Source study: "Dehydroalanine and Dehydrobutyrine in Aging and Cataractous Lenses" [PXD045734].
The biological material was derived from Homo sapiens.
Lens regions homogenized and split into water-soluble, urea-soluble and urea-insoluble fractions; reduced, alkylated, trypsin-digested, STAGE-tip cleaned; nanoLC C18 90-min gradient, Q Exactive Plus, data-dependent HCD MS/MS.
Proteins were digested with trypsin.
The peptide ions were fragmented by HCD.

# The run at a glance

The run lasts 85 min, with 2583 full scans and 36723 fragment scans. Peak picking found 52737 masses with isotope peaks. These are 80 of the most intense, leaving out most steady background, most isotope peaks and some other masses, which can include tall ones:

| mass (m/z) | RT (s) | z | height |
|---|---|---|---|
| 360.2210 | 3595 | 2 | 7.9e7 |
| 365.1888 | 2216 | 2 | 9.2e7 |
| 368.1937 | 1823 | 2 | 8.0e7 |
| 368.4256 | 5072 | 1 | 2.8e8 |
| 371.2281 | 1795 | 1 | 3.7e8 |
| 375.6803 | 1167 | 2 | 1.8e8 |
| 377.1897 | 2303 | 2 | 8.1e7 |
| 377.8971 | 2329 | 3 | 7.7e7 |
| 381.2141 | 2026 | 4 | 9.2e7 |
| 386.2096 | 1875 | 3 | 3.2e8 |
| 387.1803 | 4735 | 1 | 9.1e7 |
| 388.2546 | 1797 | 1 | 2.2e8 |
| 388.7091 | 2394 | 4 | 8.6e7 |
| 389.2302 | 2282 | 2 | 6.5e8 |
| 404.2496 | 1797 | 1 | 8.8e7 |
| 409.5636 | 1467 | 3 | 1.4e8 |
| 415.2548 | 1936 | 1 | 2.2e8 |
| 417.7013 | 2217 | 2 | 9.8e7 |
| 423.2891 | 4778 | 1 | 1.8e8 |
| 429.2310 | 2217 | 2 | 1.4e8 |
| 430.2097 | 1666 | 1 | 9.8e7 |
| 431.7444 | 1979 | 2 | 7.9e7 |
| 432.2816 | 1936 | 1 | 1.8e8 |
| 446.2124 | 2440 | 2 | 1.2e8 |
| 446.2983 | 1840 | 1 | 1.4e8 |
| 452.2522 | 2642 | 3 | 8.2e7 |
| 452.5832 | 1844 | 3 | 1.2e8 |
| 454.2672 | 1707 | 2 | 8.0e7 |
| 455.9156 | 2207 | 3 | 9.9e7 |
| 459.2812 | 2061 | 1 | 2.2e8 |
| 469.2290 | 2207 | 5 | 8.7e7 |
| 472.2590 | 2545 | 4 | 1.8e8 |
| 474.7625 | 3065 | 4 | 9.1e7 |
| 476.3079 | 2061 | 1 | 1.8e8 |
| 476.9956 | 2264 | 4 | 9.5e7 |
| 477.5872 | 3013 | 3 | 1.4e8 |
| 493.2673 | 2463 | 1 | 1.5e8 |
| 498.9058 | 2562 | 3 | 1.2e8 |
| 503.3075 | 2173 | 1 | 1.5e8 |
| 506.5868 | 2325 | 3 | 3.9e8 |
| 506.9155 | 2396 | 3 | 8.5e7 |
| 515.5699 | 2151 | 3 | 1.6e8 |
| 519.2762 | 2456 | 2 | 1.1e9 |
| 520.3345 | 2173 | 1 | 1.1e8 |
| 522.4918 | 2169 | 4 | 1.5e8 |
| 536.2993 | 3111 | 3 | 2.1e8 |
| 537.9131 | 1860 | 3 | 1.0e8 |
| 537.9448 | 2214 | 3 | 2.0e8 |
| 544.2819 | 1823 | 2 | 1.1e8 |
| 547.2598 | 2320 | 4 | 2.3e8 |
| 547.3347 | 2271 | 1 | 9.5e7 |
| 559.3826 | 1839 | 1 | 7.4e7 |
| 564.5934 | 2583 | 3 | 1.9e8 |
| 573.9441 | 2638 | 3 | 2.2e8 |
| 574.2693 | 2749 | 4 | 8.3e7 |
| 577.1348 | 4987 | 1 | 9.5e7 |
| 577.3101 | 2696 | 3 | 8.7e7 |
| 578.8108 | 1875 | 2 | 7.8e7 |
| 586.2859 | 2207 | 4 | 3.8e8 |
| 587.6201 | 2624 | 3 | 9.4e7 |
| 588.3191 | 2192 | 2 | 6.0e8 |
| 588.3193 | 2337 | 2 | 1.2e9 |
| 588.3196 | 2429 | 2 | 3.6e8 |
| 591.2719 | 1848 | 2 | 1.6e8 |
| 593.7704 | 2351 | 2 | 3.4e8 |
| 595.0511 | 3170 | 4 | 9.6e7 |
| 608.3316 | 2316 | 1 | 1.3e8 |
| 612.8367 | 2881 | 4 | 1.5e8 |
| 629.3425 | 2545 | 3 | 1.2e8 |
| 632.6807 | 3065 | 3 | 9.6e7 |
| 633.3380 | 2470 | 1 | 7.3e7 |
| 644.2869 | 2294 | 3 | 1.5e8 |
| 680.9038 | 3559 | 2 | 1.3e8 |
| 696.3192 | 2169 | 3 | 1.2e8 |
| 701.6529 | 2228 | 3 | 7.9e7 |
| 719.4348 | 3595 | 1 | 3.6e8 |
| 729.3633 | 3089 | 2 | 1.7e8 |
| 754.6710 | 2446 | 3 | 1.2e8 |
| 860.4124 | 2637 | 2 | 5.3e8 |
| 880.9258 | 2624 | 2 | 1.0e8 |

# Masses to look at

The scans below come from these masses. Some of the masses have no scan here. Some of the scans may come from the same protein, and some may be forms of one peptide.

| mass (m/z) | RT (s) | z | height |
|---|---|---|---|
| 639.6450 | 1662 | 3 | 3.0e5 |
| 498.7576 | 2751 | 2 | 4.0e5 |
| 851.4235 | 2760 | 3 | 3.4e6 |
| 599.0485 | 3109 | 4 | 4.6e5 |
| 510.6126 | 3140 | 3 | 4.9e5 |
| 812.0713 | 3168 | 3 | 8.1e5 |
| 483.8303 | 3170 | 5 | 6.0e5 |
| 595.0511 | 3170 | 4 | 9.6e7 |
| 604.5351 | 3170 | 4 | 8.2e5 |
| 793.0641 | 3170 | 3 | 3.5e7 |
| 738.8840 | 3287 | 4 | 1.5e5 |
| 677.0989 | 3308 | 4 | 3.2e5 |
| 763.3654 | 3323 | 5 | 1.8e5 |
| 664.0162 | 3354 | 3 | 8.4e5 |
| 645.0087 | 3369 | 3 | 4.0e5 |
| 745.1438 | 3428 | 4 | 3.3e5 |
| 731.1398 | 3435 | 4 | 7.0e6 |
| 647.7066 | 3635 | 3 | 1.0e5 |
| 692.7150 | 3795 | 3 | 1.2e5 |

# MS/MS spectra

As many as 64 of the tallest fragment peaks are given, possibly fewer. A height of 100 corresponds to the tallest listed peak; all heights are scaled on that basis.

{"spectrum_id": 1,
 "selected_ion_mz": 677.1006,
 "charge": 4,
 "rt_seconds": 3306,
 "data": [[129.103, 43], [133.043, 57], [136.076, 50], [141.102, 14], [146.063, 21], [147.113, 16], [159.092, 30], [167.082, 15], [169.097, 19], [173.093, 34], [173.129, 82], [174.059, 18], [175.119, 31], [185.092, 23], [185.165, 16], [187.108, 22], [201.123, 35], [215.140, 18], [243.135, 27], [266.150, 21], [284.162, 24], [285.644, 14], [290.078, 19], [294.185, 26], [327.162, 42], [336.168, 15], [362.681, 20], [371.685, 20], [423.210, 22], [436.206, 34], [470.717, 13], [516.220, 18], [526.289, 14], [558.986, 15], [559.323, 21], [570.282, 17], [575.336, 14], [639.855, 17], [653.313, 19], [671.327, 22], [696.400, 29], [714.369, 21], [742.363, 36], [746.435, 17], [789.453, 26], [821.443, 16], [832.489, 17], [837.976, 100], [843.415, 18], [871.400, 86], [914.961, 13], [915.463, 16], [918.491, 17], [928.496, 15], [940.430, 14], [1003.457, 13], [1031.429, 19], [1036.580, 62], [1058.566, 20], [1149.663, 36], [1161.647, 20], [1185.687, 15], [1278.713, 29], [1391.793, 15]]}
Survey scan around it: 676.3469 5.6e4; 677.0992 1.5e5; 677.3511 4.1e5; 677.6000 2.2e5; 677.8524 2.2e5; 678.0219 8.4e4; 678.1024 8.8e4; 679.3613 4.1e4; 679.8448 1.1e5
ID: RHEFTAEC[Carbamidomethyl]PSVLELGFETVRSLK
Confidence in the match: firm
Other candidates: none in contention
From: Beta-crystallin A4 (CRYBA4, P53673)
Annotation: 837.976 is y15^2 | 871.400 is b7 | 173.129 is TV-28 internal | 1036.580 is y9 | 133.043 is imm. C(cam) | 129.103 is y1-18 | 327.162 is b5-18^2 | 742.363 is b6 | 1149.663 is y10 | 201.123 is TV internal | 436.206 is b7^2 | 173.093 is TA internal | 696.400 is y12^2 | 1278.713 is y11 | 243.135 is LE internal | 789.453 is y14^2 | 284.162 is PSV internal | 185.092 is PS internal | 423.210 is b3 | 671.327 is b5 | 187.108 is SV internal | 266.150 is PSV-18 internal | 559.323 is y15^3 13C | 714.369 is a6 | 362.681 is b6-18^2 | 371.685 is b6^2 | 653.313 is b5-18 | 169.097 is SV-18 internal | 290.078 is EC[Carbamidomethyl] internal | 1031.429 is b8 | 843.415 is a7 | 215.140 is LE-28 internal | 516.220 is b8^2 | 570.282 is b4 | 639.855 is y11^2 | 832.489 is y7 | 147.113 is y1 | 1391.793 is y12 | 167.082 is PS-18 internal | 336.168 is b5^2 | 558.986 is y15^3 | 526.289 is PSVLE internal | 285.644 is b4^2 | 575.336 is y10^2

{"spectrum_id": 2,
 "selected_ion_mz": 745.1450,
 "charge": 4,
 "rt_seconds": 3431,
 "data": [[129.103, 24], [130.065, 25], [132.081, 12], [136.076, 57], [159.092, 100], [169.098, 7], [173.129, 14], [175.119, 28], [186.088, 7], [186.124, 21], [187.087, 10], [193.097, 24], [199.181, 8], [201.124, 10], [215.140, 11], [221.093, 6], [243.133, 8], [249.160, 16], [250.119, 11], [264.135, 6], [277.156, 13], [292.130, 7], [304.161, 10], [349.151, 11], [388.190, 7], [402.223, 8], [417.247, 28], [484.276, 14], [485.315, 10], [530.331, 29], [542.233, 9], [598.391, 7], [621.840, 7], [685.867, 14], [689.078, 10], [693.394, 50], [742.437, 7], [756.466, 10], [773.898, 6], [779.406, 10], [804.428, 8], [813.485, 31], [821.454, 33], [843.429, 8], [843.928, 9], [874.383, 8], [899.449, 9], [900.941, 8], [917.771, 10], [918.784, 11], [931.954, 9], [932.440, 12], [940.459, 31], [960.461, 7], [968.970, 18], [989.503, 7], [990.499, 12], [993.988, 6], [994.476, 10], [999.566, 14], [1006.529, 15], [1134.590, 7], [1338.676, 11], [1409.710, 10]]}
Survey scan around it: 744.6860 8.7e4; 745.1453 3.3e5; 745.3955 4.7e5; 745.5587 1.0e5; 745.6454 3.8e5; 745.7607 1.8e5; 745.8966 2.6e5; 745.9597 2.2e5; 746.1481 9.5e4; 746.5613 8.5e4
ID: SLK[Carbamidomethyl]VLSGAWVGFEHAGFQGQQYILER
Confidence in the match: tentative
Other candidates: [Carbamidomethyl]-SLKVLSGAWVGFEHAGFQGQQYILER, speculative
From: Beta-crystallin A4 (CRYBA4, P53673), if the peptide is right
Annotation under the best match: 159.092 is imm. W | 136.076 is imm. Y | 693.394 is y5 | 821.454 is y6 | 813.485 is b8 | 940.459 is y16^2 | 530.331 is y4 | 417.247 is y3 | 175.119 is y1 | 249.160 is YI-28 internal | 1006.529 is y8 | 173.129 is a2 | 999.566 is b9 | 277.156 is YI internal | 1338.676 is y11 | 215.140 is LE-28 internal | 1409.710 is y12 | 201.124 is b2 | 485.315 is b4 | 304.161 is y2 | 931.954 is y16-17^2 | 243.133 is LE internal | 804.428 is y6-17 | 402.223 is y6-18^2 | 598.391 is b5 | 292.130 is QY internal | 742.437 is b7 | 989.503 is y8-17 | 186.088 is QG internal | 1134.590 is y9 | 773.898 is y13^2 | 264.135 is QY-28 internal

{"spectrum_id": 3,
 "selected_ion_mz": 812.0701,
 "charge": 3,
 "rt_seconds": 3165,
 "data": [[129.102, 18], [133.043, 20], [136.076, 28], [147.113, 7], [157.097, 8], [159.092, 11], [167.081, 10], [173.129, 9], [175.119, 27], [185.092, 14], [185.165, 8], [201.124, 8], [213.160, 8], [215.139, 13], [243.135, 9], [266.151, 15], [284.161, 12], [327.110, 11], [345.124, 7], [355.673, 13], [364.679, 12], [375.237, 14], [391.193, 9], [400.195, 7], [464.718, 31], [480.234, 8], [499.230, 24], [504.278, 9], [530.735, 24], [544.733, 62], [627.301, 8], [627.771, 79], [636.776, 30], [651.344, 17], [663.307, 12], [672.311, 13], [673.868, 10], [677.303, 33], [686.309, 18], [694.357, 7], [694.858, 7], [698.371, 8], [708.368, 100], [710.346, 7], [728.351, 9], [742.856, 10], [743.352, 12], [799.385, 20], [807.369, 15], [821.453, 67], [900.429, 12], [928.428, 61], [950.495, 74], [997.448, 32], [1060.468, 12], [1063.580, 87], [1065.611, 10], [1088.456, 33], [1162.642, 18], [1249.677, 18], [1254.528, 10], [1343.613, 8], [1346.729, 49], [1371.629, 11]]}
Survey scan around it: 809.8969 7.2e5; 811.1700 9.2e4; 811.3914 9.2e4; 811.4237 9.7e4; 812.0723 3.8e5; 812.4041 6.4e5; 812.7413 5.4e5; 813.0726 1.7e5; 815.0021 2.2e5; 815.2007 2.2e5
ID: [Carbamidomethyl]-RHEFTAEC[Carbamidomethyl]PSVLELGFETVR
Confidence in the match: tentative
Other candidates: RH[Carbamidomethyl]EFTAEC[Carbamidomethyl]PSVLELGFETVR, speculative; RHE[Carbamidomethyl]FTAEC[Carbamidomethyl]PSVLELGFETVR, speculative
From: Beta-crystallin A4 (CRYBA4, P53673), if the peptide is right
Annotation under the best match: 708.368 is y6 | 1063.580 is y9 | 627.771 is b10-18^2 | 950.495 is y8 | 821.453 is y7 | 544.733 is b8^2 | 928.428 is b7 | 1346.729 is y12 | 677.303 is b11-18^2 | 1088.456 is b8 | 464.718 is b7^2 | 636.776 is b10^2 | 175.119 is y1 | 133.043 is imm. C(cam) | 799.385 is b6 | 1162.642 is y10 | 1249.677 is y11 | 686.309 is b11^2 | 651.344 is y5 | 807.369 is b13^2 | 266.151 is PSV-18 internal | 375.237 is y3 | 185.092 is PS internal | 215.139 is LE-28 internal | 355.673 is b5-18^2 | 1060.468 is a8 | 284.161 is PSV internal | 900.429 is a7 | 743.352 is b12^2 13C | 364.679 is b5^2 | 327.110 is C[Carbamidomethyl]PS-18 internal | 167.081 is PS-18 internal | 1254.528 is b10-18 | 673.868 is y12^2 | 742.856 is b12^2 | 243.135 is LE internal | 173.129 is TV-28 internal | 728.351 is b5 | 391.193 is b6-18^2 | 504.278 is y4 | 201.124 is TV internal | 157.097 is PS-28 internal | 185.165 is VL-28 internal | 627.301 is b4 | 480.234 is b3 | 213.160 is VL internal | 400.195 is b6^2 | 345.124 is C[Carbamidomethyl]PS internal

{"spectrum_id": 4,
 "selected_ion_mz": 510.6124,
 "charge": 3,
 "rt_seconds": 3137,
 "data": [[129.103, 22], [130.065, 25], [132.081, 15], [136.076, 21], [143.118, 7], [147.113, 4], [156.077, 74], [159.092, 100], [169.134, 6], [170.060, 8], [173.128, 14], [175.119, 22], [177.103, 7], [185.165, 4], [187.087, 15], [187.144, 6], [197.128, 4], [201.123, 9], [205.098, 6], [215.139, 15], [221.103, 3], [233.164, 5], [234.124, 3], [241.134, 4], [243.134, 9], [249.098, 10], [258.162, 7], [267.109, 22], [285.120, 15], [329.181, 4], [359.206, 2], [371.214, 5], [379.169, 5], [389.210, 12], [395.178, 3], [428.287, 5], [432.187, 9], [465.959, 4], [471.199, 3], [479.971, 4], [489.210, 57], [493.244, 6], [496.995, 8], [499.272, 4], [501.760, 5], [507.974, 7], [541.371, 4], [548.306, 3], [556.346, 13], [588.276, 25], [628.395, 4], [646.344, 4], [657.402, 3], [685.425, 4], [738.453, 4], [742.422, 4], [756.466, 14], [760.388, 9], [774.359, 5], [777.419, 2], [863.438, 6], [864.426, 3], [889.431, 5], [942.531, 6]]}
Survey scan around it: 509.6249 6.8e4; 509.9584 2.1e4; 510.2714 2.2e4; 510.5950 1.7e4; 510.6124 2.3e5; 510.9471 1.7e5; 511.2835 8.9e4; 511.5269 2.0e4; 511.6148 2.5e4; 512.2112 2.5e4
ID: SLKVLSGAWVGFEH
Confidence in the match: firm
Other candidates: none in contention
From: Beta-crystallin A4 (CRYBA4, P53673)
Annotation: 159.092 is imm. W | 156.077 is y1 | 489.210 is y4 | 588.276 is y5 | 267.109 is y2-18 | 285.120 is y2 | 756.466 is b8 | 173.128 is a2 | 201.123 is b2 | 432.187 is y3 | 177.103 is GF-28 internal | 205.098 is GF internal | 774.359 is y6 | 428.287 is b4 | 541.371 is b5 | 685.425 is b7 | 738.453 is b8-18 | 329.181 is LSGA internal | 471.199 is y4-18

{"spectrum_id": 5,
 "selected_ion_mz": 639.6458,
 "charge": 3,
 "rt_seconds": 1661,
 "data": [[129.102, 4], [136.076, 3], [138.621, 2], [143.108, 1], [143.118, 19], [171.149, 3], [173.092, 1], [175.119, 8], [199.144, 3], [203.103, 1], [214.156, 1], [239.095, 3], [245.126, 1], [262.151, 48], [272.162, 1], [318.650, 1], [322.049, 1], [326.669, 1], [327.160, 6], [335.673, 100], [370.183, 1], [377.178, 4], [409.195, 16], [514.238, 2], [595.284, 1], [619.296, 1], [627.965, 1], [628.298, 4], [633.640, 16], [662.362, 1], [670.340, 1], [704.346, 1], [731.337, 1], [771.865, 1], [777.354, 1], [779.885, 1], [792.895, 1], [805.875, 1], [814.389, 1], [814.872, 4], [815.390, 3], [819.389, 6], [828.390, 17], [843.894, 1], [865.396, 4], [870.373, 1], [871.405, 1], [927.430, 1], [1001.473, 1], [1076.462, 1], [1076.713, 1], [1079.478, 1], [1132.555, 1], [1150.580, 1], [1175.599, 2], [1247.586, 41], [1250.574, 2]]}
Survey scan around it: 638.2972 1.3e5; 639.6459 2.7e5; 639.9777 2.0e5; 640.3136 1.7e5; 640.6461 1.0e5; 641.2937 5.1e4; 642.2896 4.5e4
ID: no confident match

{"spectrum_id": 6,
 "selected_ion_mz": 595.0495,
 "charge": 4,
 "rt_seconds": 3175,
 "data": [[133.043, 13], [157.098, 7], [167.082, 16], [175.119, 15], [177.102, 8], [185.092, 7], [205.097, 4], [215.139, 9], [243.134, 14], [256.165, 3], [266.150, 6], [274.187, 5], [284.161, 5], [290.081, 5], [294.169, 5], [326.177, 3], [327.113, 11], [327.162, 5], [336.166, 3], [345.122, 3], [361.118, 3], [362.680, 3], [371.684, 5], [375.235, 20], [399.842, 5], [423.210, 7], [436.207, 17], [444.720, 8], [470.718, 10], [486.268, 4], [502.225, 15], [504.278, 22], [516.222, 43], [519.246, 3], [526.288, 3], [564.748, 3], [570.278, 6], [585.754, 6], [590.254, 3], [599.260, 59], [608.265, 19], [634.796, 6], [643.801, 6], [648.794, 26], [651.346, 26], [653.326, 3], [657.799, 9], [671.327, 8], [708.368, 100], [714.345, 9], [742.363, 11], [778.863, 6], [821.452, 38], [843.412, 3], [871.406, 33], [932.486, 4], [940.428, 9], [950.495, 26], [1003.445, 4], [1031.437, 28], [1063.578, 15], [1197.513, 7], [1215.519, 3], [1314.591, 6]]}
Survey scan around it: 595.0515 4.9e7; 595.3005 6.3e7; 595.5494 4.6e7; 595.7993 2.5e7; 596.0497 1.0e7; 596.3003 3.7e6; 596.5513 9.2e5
Compared with scan 1, this peptide measures about 328.20 Da lighter. The peaks in common include scan 1's b5, b5^2, b6, b6^2, b7, b7^2, b8 and b8^2. Shifted by that mass: scan 1's y7 to 504.278 (y4 here), y9 to 708.368 (y6 here), y10 to 821.452 (y7 here), y11 to 950.495 (y8 here), y12 to 1063.578 (y9 here).
ID: RHEFTAEC[Carbamidomethyl]PSVLELGFETVR
Confidence in the match: firm
Other candidates: none in contention
From: Beta-crystallin A4 (CRYBA4, P53673)
Annotation: 708.368 is y6 | 599.260 is b10-18^2 | 516.222 is b8^2 | 821.452 is y7 | 871.406 is b7 | 1031.437 is b8 | 651.346 is y5 | 648.794 is b11-18^2 | 950.495 is y8 | 504.278 is y4 | 375.235 is y3 | 608.265 is b10^2 | 436.207 is b7^2 | 167.082 is PS-18 internal | 1063.578 is y9 | 175.119 is y1 | 243.134 is LE internal | 133.043 is imm. C(cam) | 742.363 is b6 | 327.113 is C[Carbamidomethyl]PS-18 internal | 657.799 is b11^2 | 714.345 is b12^2 | 215.139 is LE-28 internal | 177.102 is GF-28 internal | 671.327 is b5 | 1197.513 is b10-18 | 185.092 is PS internal | 157.098 is PS-28 internal | 423.210 is b3 | 266.150 is PSV-18 internal | 778.863 is b13^2 | 570.278 is b4 | 1314.591 is b11 | 327.162 is b5-18^2 | 274.187 is y2 | 290.081 is EC[Carbamidomethyl] internal | 294.169 is b2 | 371.684 is b6^2 | 284.161 is PSV internal | 932.486 is y8-18 | 486.268 is y4-18 | 205.097 is GF internal | 1003.445 is a8 | 345.122 is C[Carbamidomethyl]PS internal | 1215.519 is b10 | 526.288 is PSVLE internal | 336.166 is b5^2 | 843.412 is a7 | 361.118 is AEC[Carbamidomethyl] internal | 362.680 is b6-18^2 | 564.748 is b9^2 | 326.177 is y5^2

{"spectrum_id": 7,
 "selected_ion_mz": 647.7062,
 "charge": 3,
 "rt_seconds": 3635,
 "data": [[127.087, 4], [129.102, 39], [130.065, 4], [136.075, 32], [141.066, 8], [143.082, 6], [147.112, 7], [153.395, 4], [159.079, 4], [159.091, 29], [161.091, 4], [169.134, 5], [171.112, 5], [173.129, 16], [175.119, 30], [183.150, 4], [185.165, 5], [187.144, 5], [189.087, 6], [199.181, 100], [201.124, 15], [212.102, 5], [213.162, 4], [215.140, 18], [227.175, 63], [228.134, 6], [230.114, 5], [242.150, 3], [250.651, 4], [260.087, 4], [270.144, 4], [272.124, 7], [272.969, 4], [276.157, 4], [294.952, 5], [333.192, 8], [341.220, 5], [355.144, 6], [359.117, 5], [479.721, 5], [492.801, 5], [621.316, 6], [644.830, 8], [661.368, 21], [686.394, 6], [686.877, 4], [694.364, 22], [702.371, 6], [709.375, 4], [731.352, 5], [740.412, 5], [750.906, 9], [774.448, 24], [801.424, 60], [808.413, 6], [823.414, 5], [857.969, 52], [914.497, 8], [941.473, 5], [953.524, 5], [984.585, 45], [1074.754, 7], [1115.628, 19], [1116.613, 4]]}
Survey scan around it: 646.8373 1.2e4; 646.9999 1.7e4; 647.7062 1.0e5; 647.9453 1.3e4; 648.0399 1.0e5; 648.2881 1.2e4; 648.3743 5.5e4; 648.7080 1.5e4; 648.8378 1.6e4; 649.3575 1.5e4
ID: LLLN[Deamidated]N[Deamidated]GAKMPILGLGTWK
Confidence in the match: firm
Other candidates: none in contention
From: Aldo-keto reductase family 1 member B1 (AKR1B1, P15121)
Annotation: 199.181 is a2 | 227.175 is b2 | 801.424 is y15^2 | 857.969 is y16^2 | 984.585 is y9 | 129.102 is y1-18 | 159.091 is imm. W | 774.448 is y7 | 661.368 is y6 | 1115.628 is y10 | 333.192 is y2 | 914.497 is y17^2 | 147.112 is y1 | 228.134 is GLG internal | 686.394 is y13^2 | 341.220 is LGLG internal | 171.112 is LG internal | 359.117 is N[Deamidated]N[Deamidated]GA internal | 492.801 is y9^2

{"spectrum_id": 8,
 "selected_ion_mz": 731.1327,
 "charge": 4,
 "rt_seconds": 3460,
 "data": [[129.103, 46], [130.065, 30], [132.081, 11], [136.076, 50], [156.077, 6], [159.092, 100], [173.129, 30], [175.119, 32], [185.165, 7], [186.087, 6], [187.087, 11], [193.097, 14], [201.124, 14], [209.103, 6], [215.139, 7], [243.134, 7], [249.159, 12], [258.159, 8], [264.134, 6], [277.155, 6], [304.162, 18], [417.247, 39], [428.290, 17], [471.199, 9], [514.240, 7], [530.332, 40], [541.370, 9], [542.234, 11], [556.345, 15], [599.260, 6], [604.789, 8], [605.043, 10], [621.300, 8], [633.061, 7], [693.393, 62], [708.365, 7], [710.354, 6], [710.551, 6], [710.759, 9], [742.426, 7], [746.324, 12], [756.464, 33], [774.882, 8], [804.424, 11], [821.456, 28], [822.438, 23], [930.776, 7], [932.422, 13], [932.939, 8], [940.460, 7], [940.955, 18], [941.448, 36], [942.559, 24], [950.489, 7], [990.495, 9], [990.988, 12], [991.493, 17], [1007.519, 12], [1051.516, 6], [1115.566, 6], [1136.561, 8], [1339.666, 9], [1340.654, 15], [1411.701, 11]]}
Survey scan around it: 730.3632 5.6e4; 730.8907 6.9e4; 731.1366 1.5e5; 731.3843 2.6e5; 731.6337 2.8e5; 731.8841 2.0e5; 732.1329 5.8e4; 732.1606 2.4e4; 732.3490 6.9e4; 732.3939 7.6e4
Relative to scan 4, this peptide measures about 1391.69 Da heavier. Shared peaks include that scan's b2, b4, b5 and b8.
ID: SLKVLSGAWVGFEHAGFQGQ[Deamidated]QYILER
Confidence in the match: tentative
Other candidates: SLKVLSGAWVGFEHAGFQGQQ[Deamidated]YILER, tentative
From: Beta-crystallin A4 (CRYBA4, P53673)
Annotation under the best match: 159.092 is imm. W | 693.393 is y5 | 136.076 is imm. Y | 530.332 is y4 | 417.247 is y3 | 941.448 is y16^2 13C | 756.464 is b8 | 175.119 is y1 | 173.129 is a2 | 821.456 is y6 | 940.955 is y16^2 | 304.162 is y2 | 428.290 is b4 | 201.124 is b2 | 1007.519 is y8 | 249.159 is YI-28 internal | 804.424 is y6-17 | 471.199 is GFEH internal | 1339.666 is y11 | 541.370 is b5 | 990.495 is y17^2 | 215.139 is LE-28 internal | 950.489 is y7 | 243.134 is LE internal | 277.155 is YI internal | 209.103 is HA internal | 186.087 is QG internal

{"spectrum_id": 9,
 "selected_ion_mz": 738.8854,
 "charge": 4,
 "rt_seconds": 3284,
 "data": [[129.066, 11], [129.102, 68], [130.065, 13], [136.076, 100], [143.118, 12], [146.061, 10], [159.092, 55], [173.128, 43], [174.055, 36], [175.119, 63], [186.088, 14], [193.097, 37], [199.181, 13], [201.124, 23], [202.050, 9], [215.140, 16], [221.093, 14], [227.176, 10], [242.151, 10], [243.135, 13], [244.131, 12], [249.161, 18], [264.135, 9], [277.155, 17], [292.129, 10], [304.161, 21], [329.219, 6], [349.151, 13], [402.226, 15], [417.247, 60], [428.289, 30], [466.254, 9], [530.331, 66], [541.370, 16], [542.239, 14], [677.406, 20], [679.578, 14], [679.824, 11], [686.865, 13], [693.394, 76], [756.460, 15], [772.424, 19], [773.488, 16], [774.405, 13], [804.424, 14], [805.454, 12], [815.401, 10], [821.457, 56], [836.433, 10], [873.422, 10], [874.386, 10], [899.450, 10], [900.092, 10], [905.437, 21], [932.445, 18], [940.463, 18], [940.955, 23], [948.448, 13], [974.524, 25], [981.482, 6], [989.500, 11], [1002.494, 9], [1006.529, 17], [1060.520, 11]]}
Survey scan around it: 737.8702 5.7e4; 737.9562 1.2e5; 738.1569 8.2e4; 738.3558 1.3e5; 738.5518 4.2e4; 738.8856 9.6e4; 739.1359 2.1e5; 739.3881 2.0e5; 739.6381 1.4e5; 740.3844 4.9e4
Compared with scan 4, this peptide measures about 1422.70 Da heavier. The peaks in common include that scan's b2, b4, b5 and b8.
ID: SLKVLSGAW[Dioxidation]VGFEHAGFQGQQYILER
Confidence in the match: good
Other candidates: none in contention
From: Beta-crystallin A4 (CRYBA4, P53673)
Annotation: 136.076 is imm. Y | 693.394 is y5 | 530.331 is y4 | 175.119 is y1 | 417.247 is y3 | 821.457 is y6 | 159.092 is imm. W | 173.128 is a2 | 428.289 is b4 | 974.524 is b9 | 201.124 is b2 | 304.161 is y2 | 249.161 is YI-28 internal | 940.463 is y16^2 | 277.155 is YI internal | 1006.529 is y8 | 541.370 is b5 | 215.140 is LE-28 internal | 756.460 is b8 | 402.226 is y6-18^2 | 804.424 is y6-17 | 186.088 is QG internal | 243.135 is LE internal | 199.181 is IL-28 internal | 129.066 is GA internal | 989.500 is y8-17 | 836.433 is b16^2 | 292.129 is QY internal | 227.176 is IL internal | 466.254 is y7-18^2 | 264.135 is QY-28 internal | 1002.494 is b19^2 | 329.219 is b3 | 981.482 is y17-17^2

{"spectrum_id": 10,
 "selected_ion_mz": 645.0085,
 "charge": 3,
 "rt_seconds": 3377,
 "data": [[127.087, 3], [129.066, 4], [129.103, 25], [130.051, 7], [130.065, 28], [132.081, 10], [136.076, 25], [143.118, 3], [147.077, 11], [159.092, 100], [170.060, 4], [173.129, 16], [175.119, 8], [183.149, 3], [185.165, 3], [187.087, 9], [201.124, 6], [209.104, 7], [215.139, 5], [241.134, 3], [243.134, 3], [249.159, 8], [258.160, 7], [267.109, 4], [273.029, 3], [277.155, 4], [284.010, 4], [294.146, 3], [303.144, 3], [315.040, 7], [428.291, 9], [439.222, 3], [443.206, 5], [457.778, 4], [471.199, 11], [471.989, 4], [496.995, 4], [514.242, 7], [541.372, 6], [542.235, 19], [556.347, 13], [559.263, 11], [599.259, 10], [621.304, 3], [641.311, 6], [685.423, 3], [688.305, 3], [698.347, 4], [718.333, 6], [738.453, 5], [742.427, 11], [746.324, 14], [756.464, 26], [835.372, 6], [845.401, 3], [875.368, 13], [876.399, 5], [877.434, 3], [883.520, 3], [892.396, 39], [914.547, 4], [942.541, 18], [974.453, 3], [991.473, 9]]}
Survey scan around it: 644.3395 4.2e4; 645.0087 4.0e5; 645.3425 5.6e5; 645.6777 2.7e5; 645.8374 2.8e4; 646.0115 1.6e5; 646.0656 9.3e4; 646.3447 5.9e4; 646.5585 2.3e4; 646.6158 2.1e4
Relative to scan 4, this peptide measures about 403.19 Da heavier. Shared peaks include scan 4's b2, b4, b5, b7 and b8. Moved by the same mass: that scan's y1 to 559.263 (y5 here), y2 to 688.305 (y6 here), y3 to 835.372 (y7 here), y4 to 892.396 (y8 here), y5 to 991.473 (y9 here).
ID: SLKVLSGAWVGFEHAGFQ
Confidence in the match: firm
Other candidates: none in contention
From: Beta-crystallin A4 (CRYBA4, P53673)
Annotation: 159.092 is imm. W | 892.396 is y8 | 756.464 is b8 | 542.235 is y5-17 | 942.541 is b9 | 173.129 is a2 | 875.368 is y8-17 | 471.199 is GFEH internal | 559.263 is y5 | 147.077 is y1 | 428.291 is b4 | 991.473 is y9 | 130.051 is y1-17 | 209.104 is HA internal | 201.124 is b2 | 835.372 is y7 | 541.372 is b5 | 738.453 is b8-18 | 267.109 is EH internal | 129.066 is y1-18 | 914.547 is a9 | 294.146 is y2 | 688.305 is y6 | 685.423 is b7

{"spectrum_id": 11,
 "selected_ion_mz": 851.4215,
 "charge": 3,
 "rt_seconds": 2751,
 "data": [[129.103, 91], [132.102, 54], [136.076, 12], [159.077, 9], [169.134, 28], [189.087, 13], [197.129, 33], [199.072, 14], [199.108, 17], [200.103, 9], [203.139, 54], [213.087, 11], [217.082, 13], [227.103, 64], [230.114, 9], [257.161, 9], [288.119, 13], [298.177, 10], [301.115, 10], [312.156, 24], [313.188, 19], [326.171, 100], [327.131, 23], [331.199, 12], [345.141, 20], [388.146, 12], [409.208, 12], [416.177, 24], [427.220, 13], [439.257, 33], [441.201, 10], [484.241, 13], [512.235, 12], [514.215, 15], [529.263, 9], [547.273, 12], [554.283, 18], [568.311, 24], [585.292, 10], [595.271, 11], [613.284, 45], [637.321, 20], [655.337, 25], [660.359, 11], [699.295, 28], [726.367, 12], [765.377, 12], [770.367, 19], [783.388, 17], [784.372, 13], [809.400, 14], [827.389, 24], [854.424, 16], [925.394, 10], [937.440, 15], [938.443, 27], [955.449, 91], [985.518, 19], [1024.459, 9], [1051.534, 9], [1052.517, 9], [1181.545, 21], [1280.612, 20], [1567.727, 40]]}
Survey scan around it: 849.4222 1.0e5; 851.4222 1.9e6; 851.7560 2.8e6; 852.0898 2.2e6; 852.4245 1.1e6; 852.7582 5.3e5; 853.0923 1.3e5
ID: none found

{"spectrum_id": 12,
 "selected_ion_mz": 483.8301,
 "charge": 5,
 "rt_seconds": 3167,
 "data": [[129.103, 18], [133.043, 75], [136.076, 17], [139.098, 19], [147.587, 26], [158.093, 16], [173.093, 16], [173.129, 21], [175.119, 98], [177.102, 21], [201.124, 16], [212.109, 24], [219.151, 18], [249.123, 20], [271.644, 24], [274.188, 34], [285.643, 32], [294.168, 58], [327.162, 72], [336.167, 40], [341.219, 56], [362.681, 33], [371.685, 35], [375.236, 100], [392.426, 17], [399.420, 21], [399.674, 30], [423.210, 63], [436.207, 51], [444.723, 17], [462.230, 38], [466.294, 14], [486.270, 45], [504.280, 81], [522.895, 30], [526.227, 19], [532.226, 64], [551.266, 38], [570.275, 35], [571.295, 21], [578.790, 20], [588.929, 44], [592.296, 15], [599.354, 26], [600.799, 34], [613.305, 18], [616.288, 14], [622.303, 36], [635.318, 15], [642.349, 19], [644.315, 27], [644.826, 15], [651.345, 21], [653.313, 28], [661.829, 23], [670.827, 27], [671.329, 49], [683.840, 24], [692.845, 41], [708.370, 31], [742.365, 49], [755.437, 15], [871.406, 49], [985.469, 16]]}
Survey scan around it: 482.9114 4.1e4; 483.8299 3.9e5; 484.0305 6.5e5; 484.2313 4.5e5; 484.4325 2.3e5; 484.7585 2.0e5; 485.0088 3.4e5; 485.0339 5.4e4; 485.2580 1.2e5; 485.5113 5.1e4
Compared with scan 6, the neutral mass is about 37.95 Da heavier. Recurring here: that scan's b7, b7^2, y1, y2, y3, y4, y5 and y6.
ID: RHEFTAEC[Carbamidomethyl]PSVLELGFETVR and a calcium ion in place of two protons (+37.947 Da), position not fixed by the fragments
Confidence in the match: good
Other candidates: none in contention
From: Beta-crystallin A4 (CRYBA4, P53673)
Annotation: 375.236 is y3 | 175.119 is y1 | 504.280 is y4 | 133.043 is imm. C(cam) | 327.162 is b5-18^2 | 532.226 is b13^3 | 423.210 is b3 | 294.168 is b2 | 436.207 is b7^2 | 871.406 is b7 | 671.329 is b5 | 742.365 is b6 | 486.270 is y4-18 | 588.929 is b15^3 | 692.845 is y12^2 | 336.167 is b5^2 | 551.266 is y9^2 | 371.685 is b6^2 | 570.275 is b4 | 600.799 is y10^2 | 274.188 is y2 | 362.681 is b6-18^2 | 285.643 is b4^2 | 708.370 is y6 | 653.313 is b5-18 | 644.315 is y11^2 | 147.587 is b2^2 | 683.840 is y12-18^2 | 212.109 is b3^2 | 651.345 is y5 | 173.129 is TV-28 internal | 249.123 is FT internal | 201.124 is TV internal | 158.093 is y1-17 | 173.093 is TA internal | 635.318 is y11-18^2

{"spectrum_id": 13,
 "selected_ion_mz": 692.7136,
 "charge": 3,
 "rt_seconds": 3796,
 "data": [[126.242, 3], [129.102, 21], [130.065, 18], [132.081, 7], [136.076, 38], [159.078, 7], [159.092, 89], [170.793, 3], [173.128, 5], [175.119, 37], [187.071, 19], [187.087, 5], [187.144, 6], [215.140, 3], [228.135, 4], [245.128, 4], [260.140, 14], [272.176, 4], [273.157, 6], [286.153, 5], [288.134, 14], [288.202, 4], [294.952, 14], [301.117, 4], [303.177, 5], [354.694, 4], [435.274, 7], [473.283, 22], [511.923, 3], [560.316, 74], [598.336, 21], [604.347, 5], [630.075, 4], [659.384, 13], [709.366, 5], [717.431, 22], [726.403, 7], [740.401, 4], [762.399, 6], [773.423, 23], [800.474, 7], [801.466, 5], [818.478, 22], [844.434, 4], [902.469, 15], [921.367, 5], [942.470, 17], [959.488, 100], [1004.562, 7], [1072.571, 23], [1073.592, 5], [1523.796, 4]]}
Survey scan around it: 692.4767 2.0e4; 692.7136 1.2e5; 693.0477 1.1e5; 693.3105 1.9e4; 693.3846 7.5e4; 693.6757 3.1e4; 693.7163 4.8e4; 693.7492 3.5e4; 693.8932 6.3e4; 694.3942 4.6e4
ID: SK[Carbamidomethyl]FALITWIGENVSGLQR
Confidence in the match: tentative
Other candidates: [Carbamidomethyl]-SKFALITWIGENVSGLQR, speculative
From: Coactosin-like protein (COTL1, Q14019), if the peptide is right
Annotation under the best match: 959.488 is y9 | 159.092 is imm. W | 560.316 is y5 | 175.119 is y1 | 773.423 is y7 | 1072.571 is y10 | 818.478 is b7 | 473.283 is y4 | 717.431 is b6 | 187.071 is GE internal | 942.470 is y9-17 | 902.469 is y8 | 288.134 is TW internal | 260.140 is TW-28 internal | 659.384 is y6 | 800.474 is b7-18 | 159.078 is GE-28 internal | 1004.562 is b8 | 273.157 is b2 | 187.144 is IT-28 internal | 604.347 is b5 | 801.466 is b7-17 | 286.153 is y2-17 | 303.177 is y2 | 709.366 is b12^2 | 301.117 is GEN internal | 215.140 is IT internal

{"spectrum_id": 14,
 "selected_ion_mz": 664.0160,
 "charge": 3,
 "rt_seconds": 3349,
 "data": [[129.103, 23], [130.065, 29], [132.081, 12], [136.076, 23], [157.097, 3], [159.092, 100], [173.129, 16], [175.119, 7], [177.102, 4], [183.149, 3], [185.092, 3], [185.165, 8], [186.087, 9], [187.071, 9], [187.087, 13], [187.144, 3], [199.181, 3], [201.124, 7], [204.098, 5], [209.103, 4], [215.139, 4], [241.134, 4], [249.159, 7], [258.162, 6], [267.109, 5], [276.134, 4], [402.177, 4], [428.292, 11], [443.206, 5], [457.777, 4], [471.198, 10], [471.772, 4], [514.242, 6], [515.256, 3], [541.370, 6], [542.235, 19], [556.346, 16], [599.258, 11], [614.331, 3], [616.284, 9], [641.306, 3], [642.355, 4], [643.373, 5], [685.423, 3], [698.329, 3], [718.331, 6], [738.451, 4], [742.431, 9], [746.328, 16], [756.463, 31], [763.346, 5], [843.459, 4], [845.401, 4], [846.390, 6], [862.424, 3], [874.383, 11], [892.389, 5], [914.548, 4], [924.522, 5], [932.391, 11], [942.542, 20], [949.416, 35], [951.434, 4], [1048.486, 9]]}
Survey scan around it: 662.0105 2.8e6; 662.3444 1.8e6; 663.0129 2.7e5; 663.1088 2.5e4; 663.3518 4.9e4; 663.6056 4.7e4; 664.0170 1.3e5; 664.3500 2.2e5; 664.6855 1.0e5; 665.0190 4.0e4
Relative to scan 10, this peptide measures about 57.02 Da heavier. Recurring here: that scan's b2, b4, b5, b7, b8 and b9. Shifted by that mass: scan 10's y1 to 204.098 (y2 here), y5 to 616.284 (y6 here), y7 to 892.389 (y8 here), y8 to 949.416 (y9 here), y9 to 1048.486 (y10 here).
ID: SLKVLSGAWVGFEHAGFQG
Confidence in the match: firm
Other candidates: none in contention
From: Beta-crystallin A4 (CRYBA4, P53673)
Annotation: 159.092 is imm. W | 949.416 is y9 | 756.463 is b8 | 129.103 is VG-28 internal | 942.542 is b9 | 173.129 is a2 | 874.383 is y8-18 | 599.258 is y6-17 | 428.292 is b4 | 932.391 is y9-17 | 471.198 is GFEH internal | 187.071 is y2-17 | 616.284 is y6 | 186.087 is y2-18 | 1048.486 is y10 | 201.124 is b2 | 541.370 is b5 | 204.098 is y2 | 892.389 is y8 | 267.109 is EH internal | 738.451 is b8-18 | 914.548 is a9 | 402.177 is SGAW internal | 471.772 is b9^2 | 209.103 is HA internal | 276.134 is FQ internal | 685.423 is b7 | 157.097 is VG internal

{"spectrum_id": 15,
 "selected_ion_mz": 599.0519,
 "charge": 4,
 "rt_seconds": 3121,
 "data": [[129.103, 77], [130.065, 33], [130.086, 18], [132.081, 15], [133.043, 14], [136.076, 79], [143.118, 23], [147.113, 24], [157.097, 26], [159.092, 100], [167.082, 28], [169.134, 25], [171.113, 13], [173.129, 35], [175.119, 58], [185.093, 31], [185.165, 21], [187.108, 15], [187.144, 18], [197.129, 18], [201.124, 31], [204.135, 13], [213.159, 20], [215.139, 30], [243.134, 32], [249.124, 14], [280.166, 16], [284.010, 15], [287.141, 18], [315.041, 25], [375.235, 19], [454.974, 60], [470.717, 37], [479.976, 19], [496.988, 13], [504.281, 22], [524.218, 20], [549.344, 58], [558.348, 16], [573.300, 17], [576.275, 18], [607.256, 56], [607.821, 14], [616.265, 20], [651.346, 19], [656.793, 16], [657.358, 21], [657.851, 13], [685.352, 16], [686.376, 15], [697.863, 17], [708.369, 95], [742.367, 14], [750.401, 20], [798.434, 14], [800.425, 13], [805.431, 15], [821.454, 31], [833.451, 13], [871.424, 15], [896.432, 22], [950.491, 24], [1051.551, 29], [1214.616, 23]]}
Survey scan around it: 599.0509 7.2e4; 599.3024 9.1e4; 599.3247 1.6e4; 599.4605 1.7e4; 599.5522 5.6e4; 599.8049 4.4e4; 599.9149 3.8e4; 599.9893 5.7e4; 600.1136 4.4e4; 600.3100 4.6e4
ID: RH[Oxidation]EFTAEC[Carbamidomethyl]PSVLELGFETVR
Confidence in the match: speculative
Other candidates: RHEFTAEC[Carbamidomethyl]P[Oxidation]SVLELGFETVR, speculative
From: Beta-crystallin A4 (CRYBA4, P53673), if the peptide is right
Annotation under the best match: 708.369 is y6 | 175.119 is y1 | 607.256 is b10-18^2 | 821.454 is y7 | 950.491 is y8 | 504.281 is y4 | 524.218 is b8^2 | 616.265 is b10^2 | 651.346 is y5 | 375.235 is y3 | 656.793 is b11-18^2 | 133.043 is imm. C(cam)

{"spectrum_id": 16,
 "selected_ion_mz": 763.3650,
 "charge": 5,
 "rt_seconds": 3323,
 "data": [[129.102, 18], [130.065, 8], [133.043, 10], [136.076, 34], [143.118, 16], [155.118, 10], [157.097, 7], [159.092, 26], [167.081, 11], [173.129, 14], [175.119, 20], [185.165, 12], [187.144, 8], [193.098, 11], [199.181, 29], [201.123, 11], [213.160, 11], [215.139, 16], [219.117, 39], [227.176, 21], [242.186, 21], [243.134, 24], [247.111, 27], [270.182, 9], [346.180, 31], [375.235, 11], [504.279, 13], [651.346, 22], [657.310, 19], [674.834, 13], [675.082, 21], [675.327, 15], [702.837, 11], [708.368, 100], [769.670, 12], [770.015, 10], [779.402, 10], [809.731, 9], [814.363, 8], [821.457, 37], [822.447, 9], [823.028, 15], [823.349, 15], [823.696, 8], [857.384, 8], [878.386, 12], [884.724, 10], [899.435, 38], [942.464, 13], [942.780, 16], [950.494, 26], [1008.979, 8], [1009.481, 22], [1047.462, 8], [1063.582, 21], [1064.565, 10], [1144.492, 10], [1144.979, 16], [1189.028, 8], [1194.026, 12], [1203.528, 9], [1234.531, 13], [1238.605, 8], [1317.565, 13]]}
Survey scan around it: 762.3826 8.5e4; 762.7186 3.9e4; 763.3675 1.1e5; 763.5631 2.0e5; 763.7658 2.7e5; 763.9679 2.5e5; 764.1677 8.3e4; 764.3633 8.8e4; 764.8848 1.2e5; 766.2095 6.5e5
Relative to scan 6, the neutral mass is about 1435.62 Da heavier. Shared peaks include that scan's y1, y3, y4, y5, y6, y7, y8 and y9.
ID: M[Oxidation]VVWDEDGFQGRRHEFTAEC[Carbamidomethyl]PSVLELGFETVR
Confidence in the match: good
Other candidates: none in contention
From: Beta-crystallin A4 (CRYBA4, P53673)
Annotation: 708.368 is y6 | 219.117 is a2 | 821.457 is y7 | 346.180 is b3 | 247.111 is b2 | 159.092 is imm. W | 950.494 is y8 | 651.346 is y5 | 1063.582 is y9 | 175.119 is y1 | 823.028 is b20^3 | 504.279 is y4 | 1317.565 is b22-17^2 | 375.235 is y3 | 133.043 is imm. C(cam)

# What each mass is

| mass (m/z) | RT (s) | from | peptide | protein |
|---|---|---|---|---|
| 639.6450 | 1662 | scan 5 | unassigned | - |
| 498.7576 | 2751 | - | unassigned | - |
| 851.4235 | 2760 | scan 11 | unassigned | - |
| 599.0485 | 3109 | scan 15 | RH[Oxidation]EFTAEC[Carbamidomethyl]PSVLELGFETVR (only a guess) | CRYBA4, if the peptide is right |
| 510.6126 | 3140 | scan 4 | SLKVLSGAWVGFEH | CRYBA4 |
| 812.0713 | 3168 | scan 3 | [Carbamidomethyl]-RHEFTAEC[Carbamidomethyl]PSVLELGFETVR (only a guess) | CRYBA4, if the peptide is right |
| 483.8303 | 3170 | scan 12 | RHEFTAEC[Carbamidomethyl]PSVLELGFETVR with a calcium ion in place of two protons (+37.947 Da) (unlocalised) | CRYBA4 |
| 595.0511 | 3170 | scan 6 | RHEFTAEC[Carbamidomethyl]PSVLELGFETVR | CRYBA4 |
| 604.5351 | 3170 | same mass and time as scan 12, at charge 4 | RHEFTAEC[Carbamidomethyl]PSVLELGFETVR + a calcium ion in place of two protons (+37.947 Da) (site open) | CRYBA4 |
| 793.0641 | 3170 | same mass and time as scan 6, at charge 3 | RHEFTAEC[Carbamidomethyl]PSVLELGFETVR | CRYBA4 |
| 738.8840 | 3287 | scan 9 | SLKVLSGAW[Dioxidation]VGFEHAGFQGQQYILER | CRYBA4 |
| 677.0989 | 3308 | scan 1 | RHEFTAEC[Carbamidomethyl]PSVLELGFETVRSLK | CRYBA4 |
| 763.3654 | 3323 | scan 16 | M[Oxidation]VVWDEDGFQGRRHEFTAEC[Carbamidomethyl]PSVLELGFETVR | CRYBA4 |
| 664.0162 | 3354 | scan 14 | SLKVLSGAWVGFEHAGFQG | CRYBA4 |
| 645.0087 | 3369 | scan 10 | SLKVLSGAWVGFEHAGFQ | CRYBA4 |
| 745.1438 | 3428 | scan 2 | SLK[Carbamidomethyl]VLSGAWVGFEHAGFQGQQYILER (uncertain) | CRYBA4, if the peptide is right |
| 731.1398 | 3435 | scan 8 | SLKVLSGAWVGFEHAGFQGQ[Deamidated]QYILER (site uncertain) | CRYBA4 |
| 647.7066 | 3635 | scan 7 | LLLN[Deamidated]N[Deamidated]GAKMPILGLGTWK | AKR1B1 |
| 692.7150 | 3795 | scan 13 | SK[Carbamidomethyl]FALITWIGENVSGLQR (only a guess) | COTL1, if the peptide is right |

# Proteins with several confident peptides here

- Scans 1, 4, 6, 8, 9, 10, 12, 14 and 16: 7 peptides of Beta-crystallin A4 (CRYBA4, P53673). These scans cover residues 14-71 of its 196 residues. Scans 2, 3 and 15 may belong here too.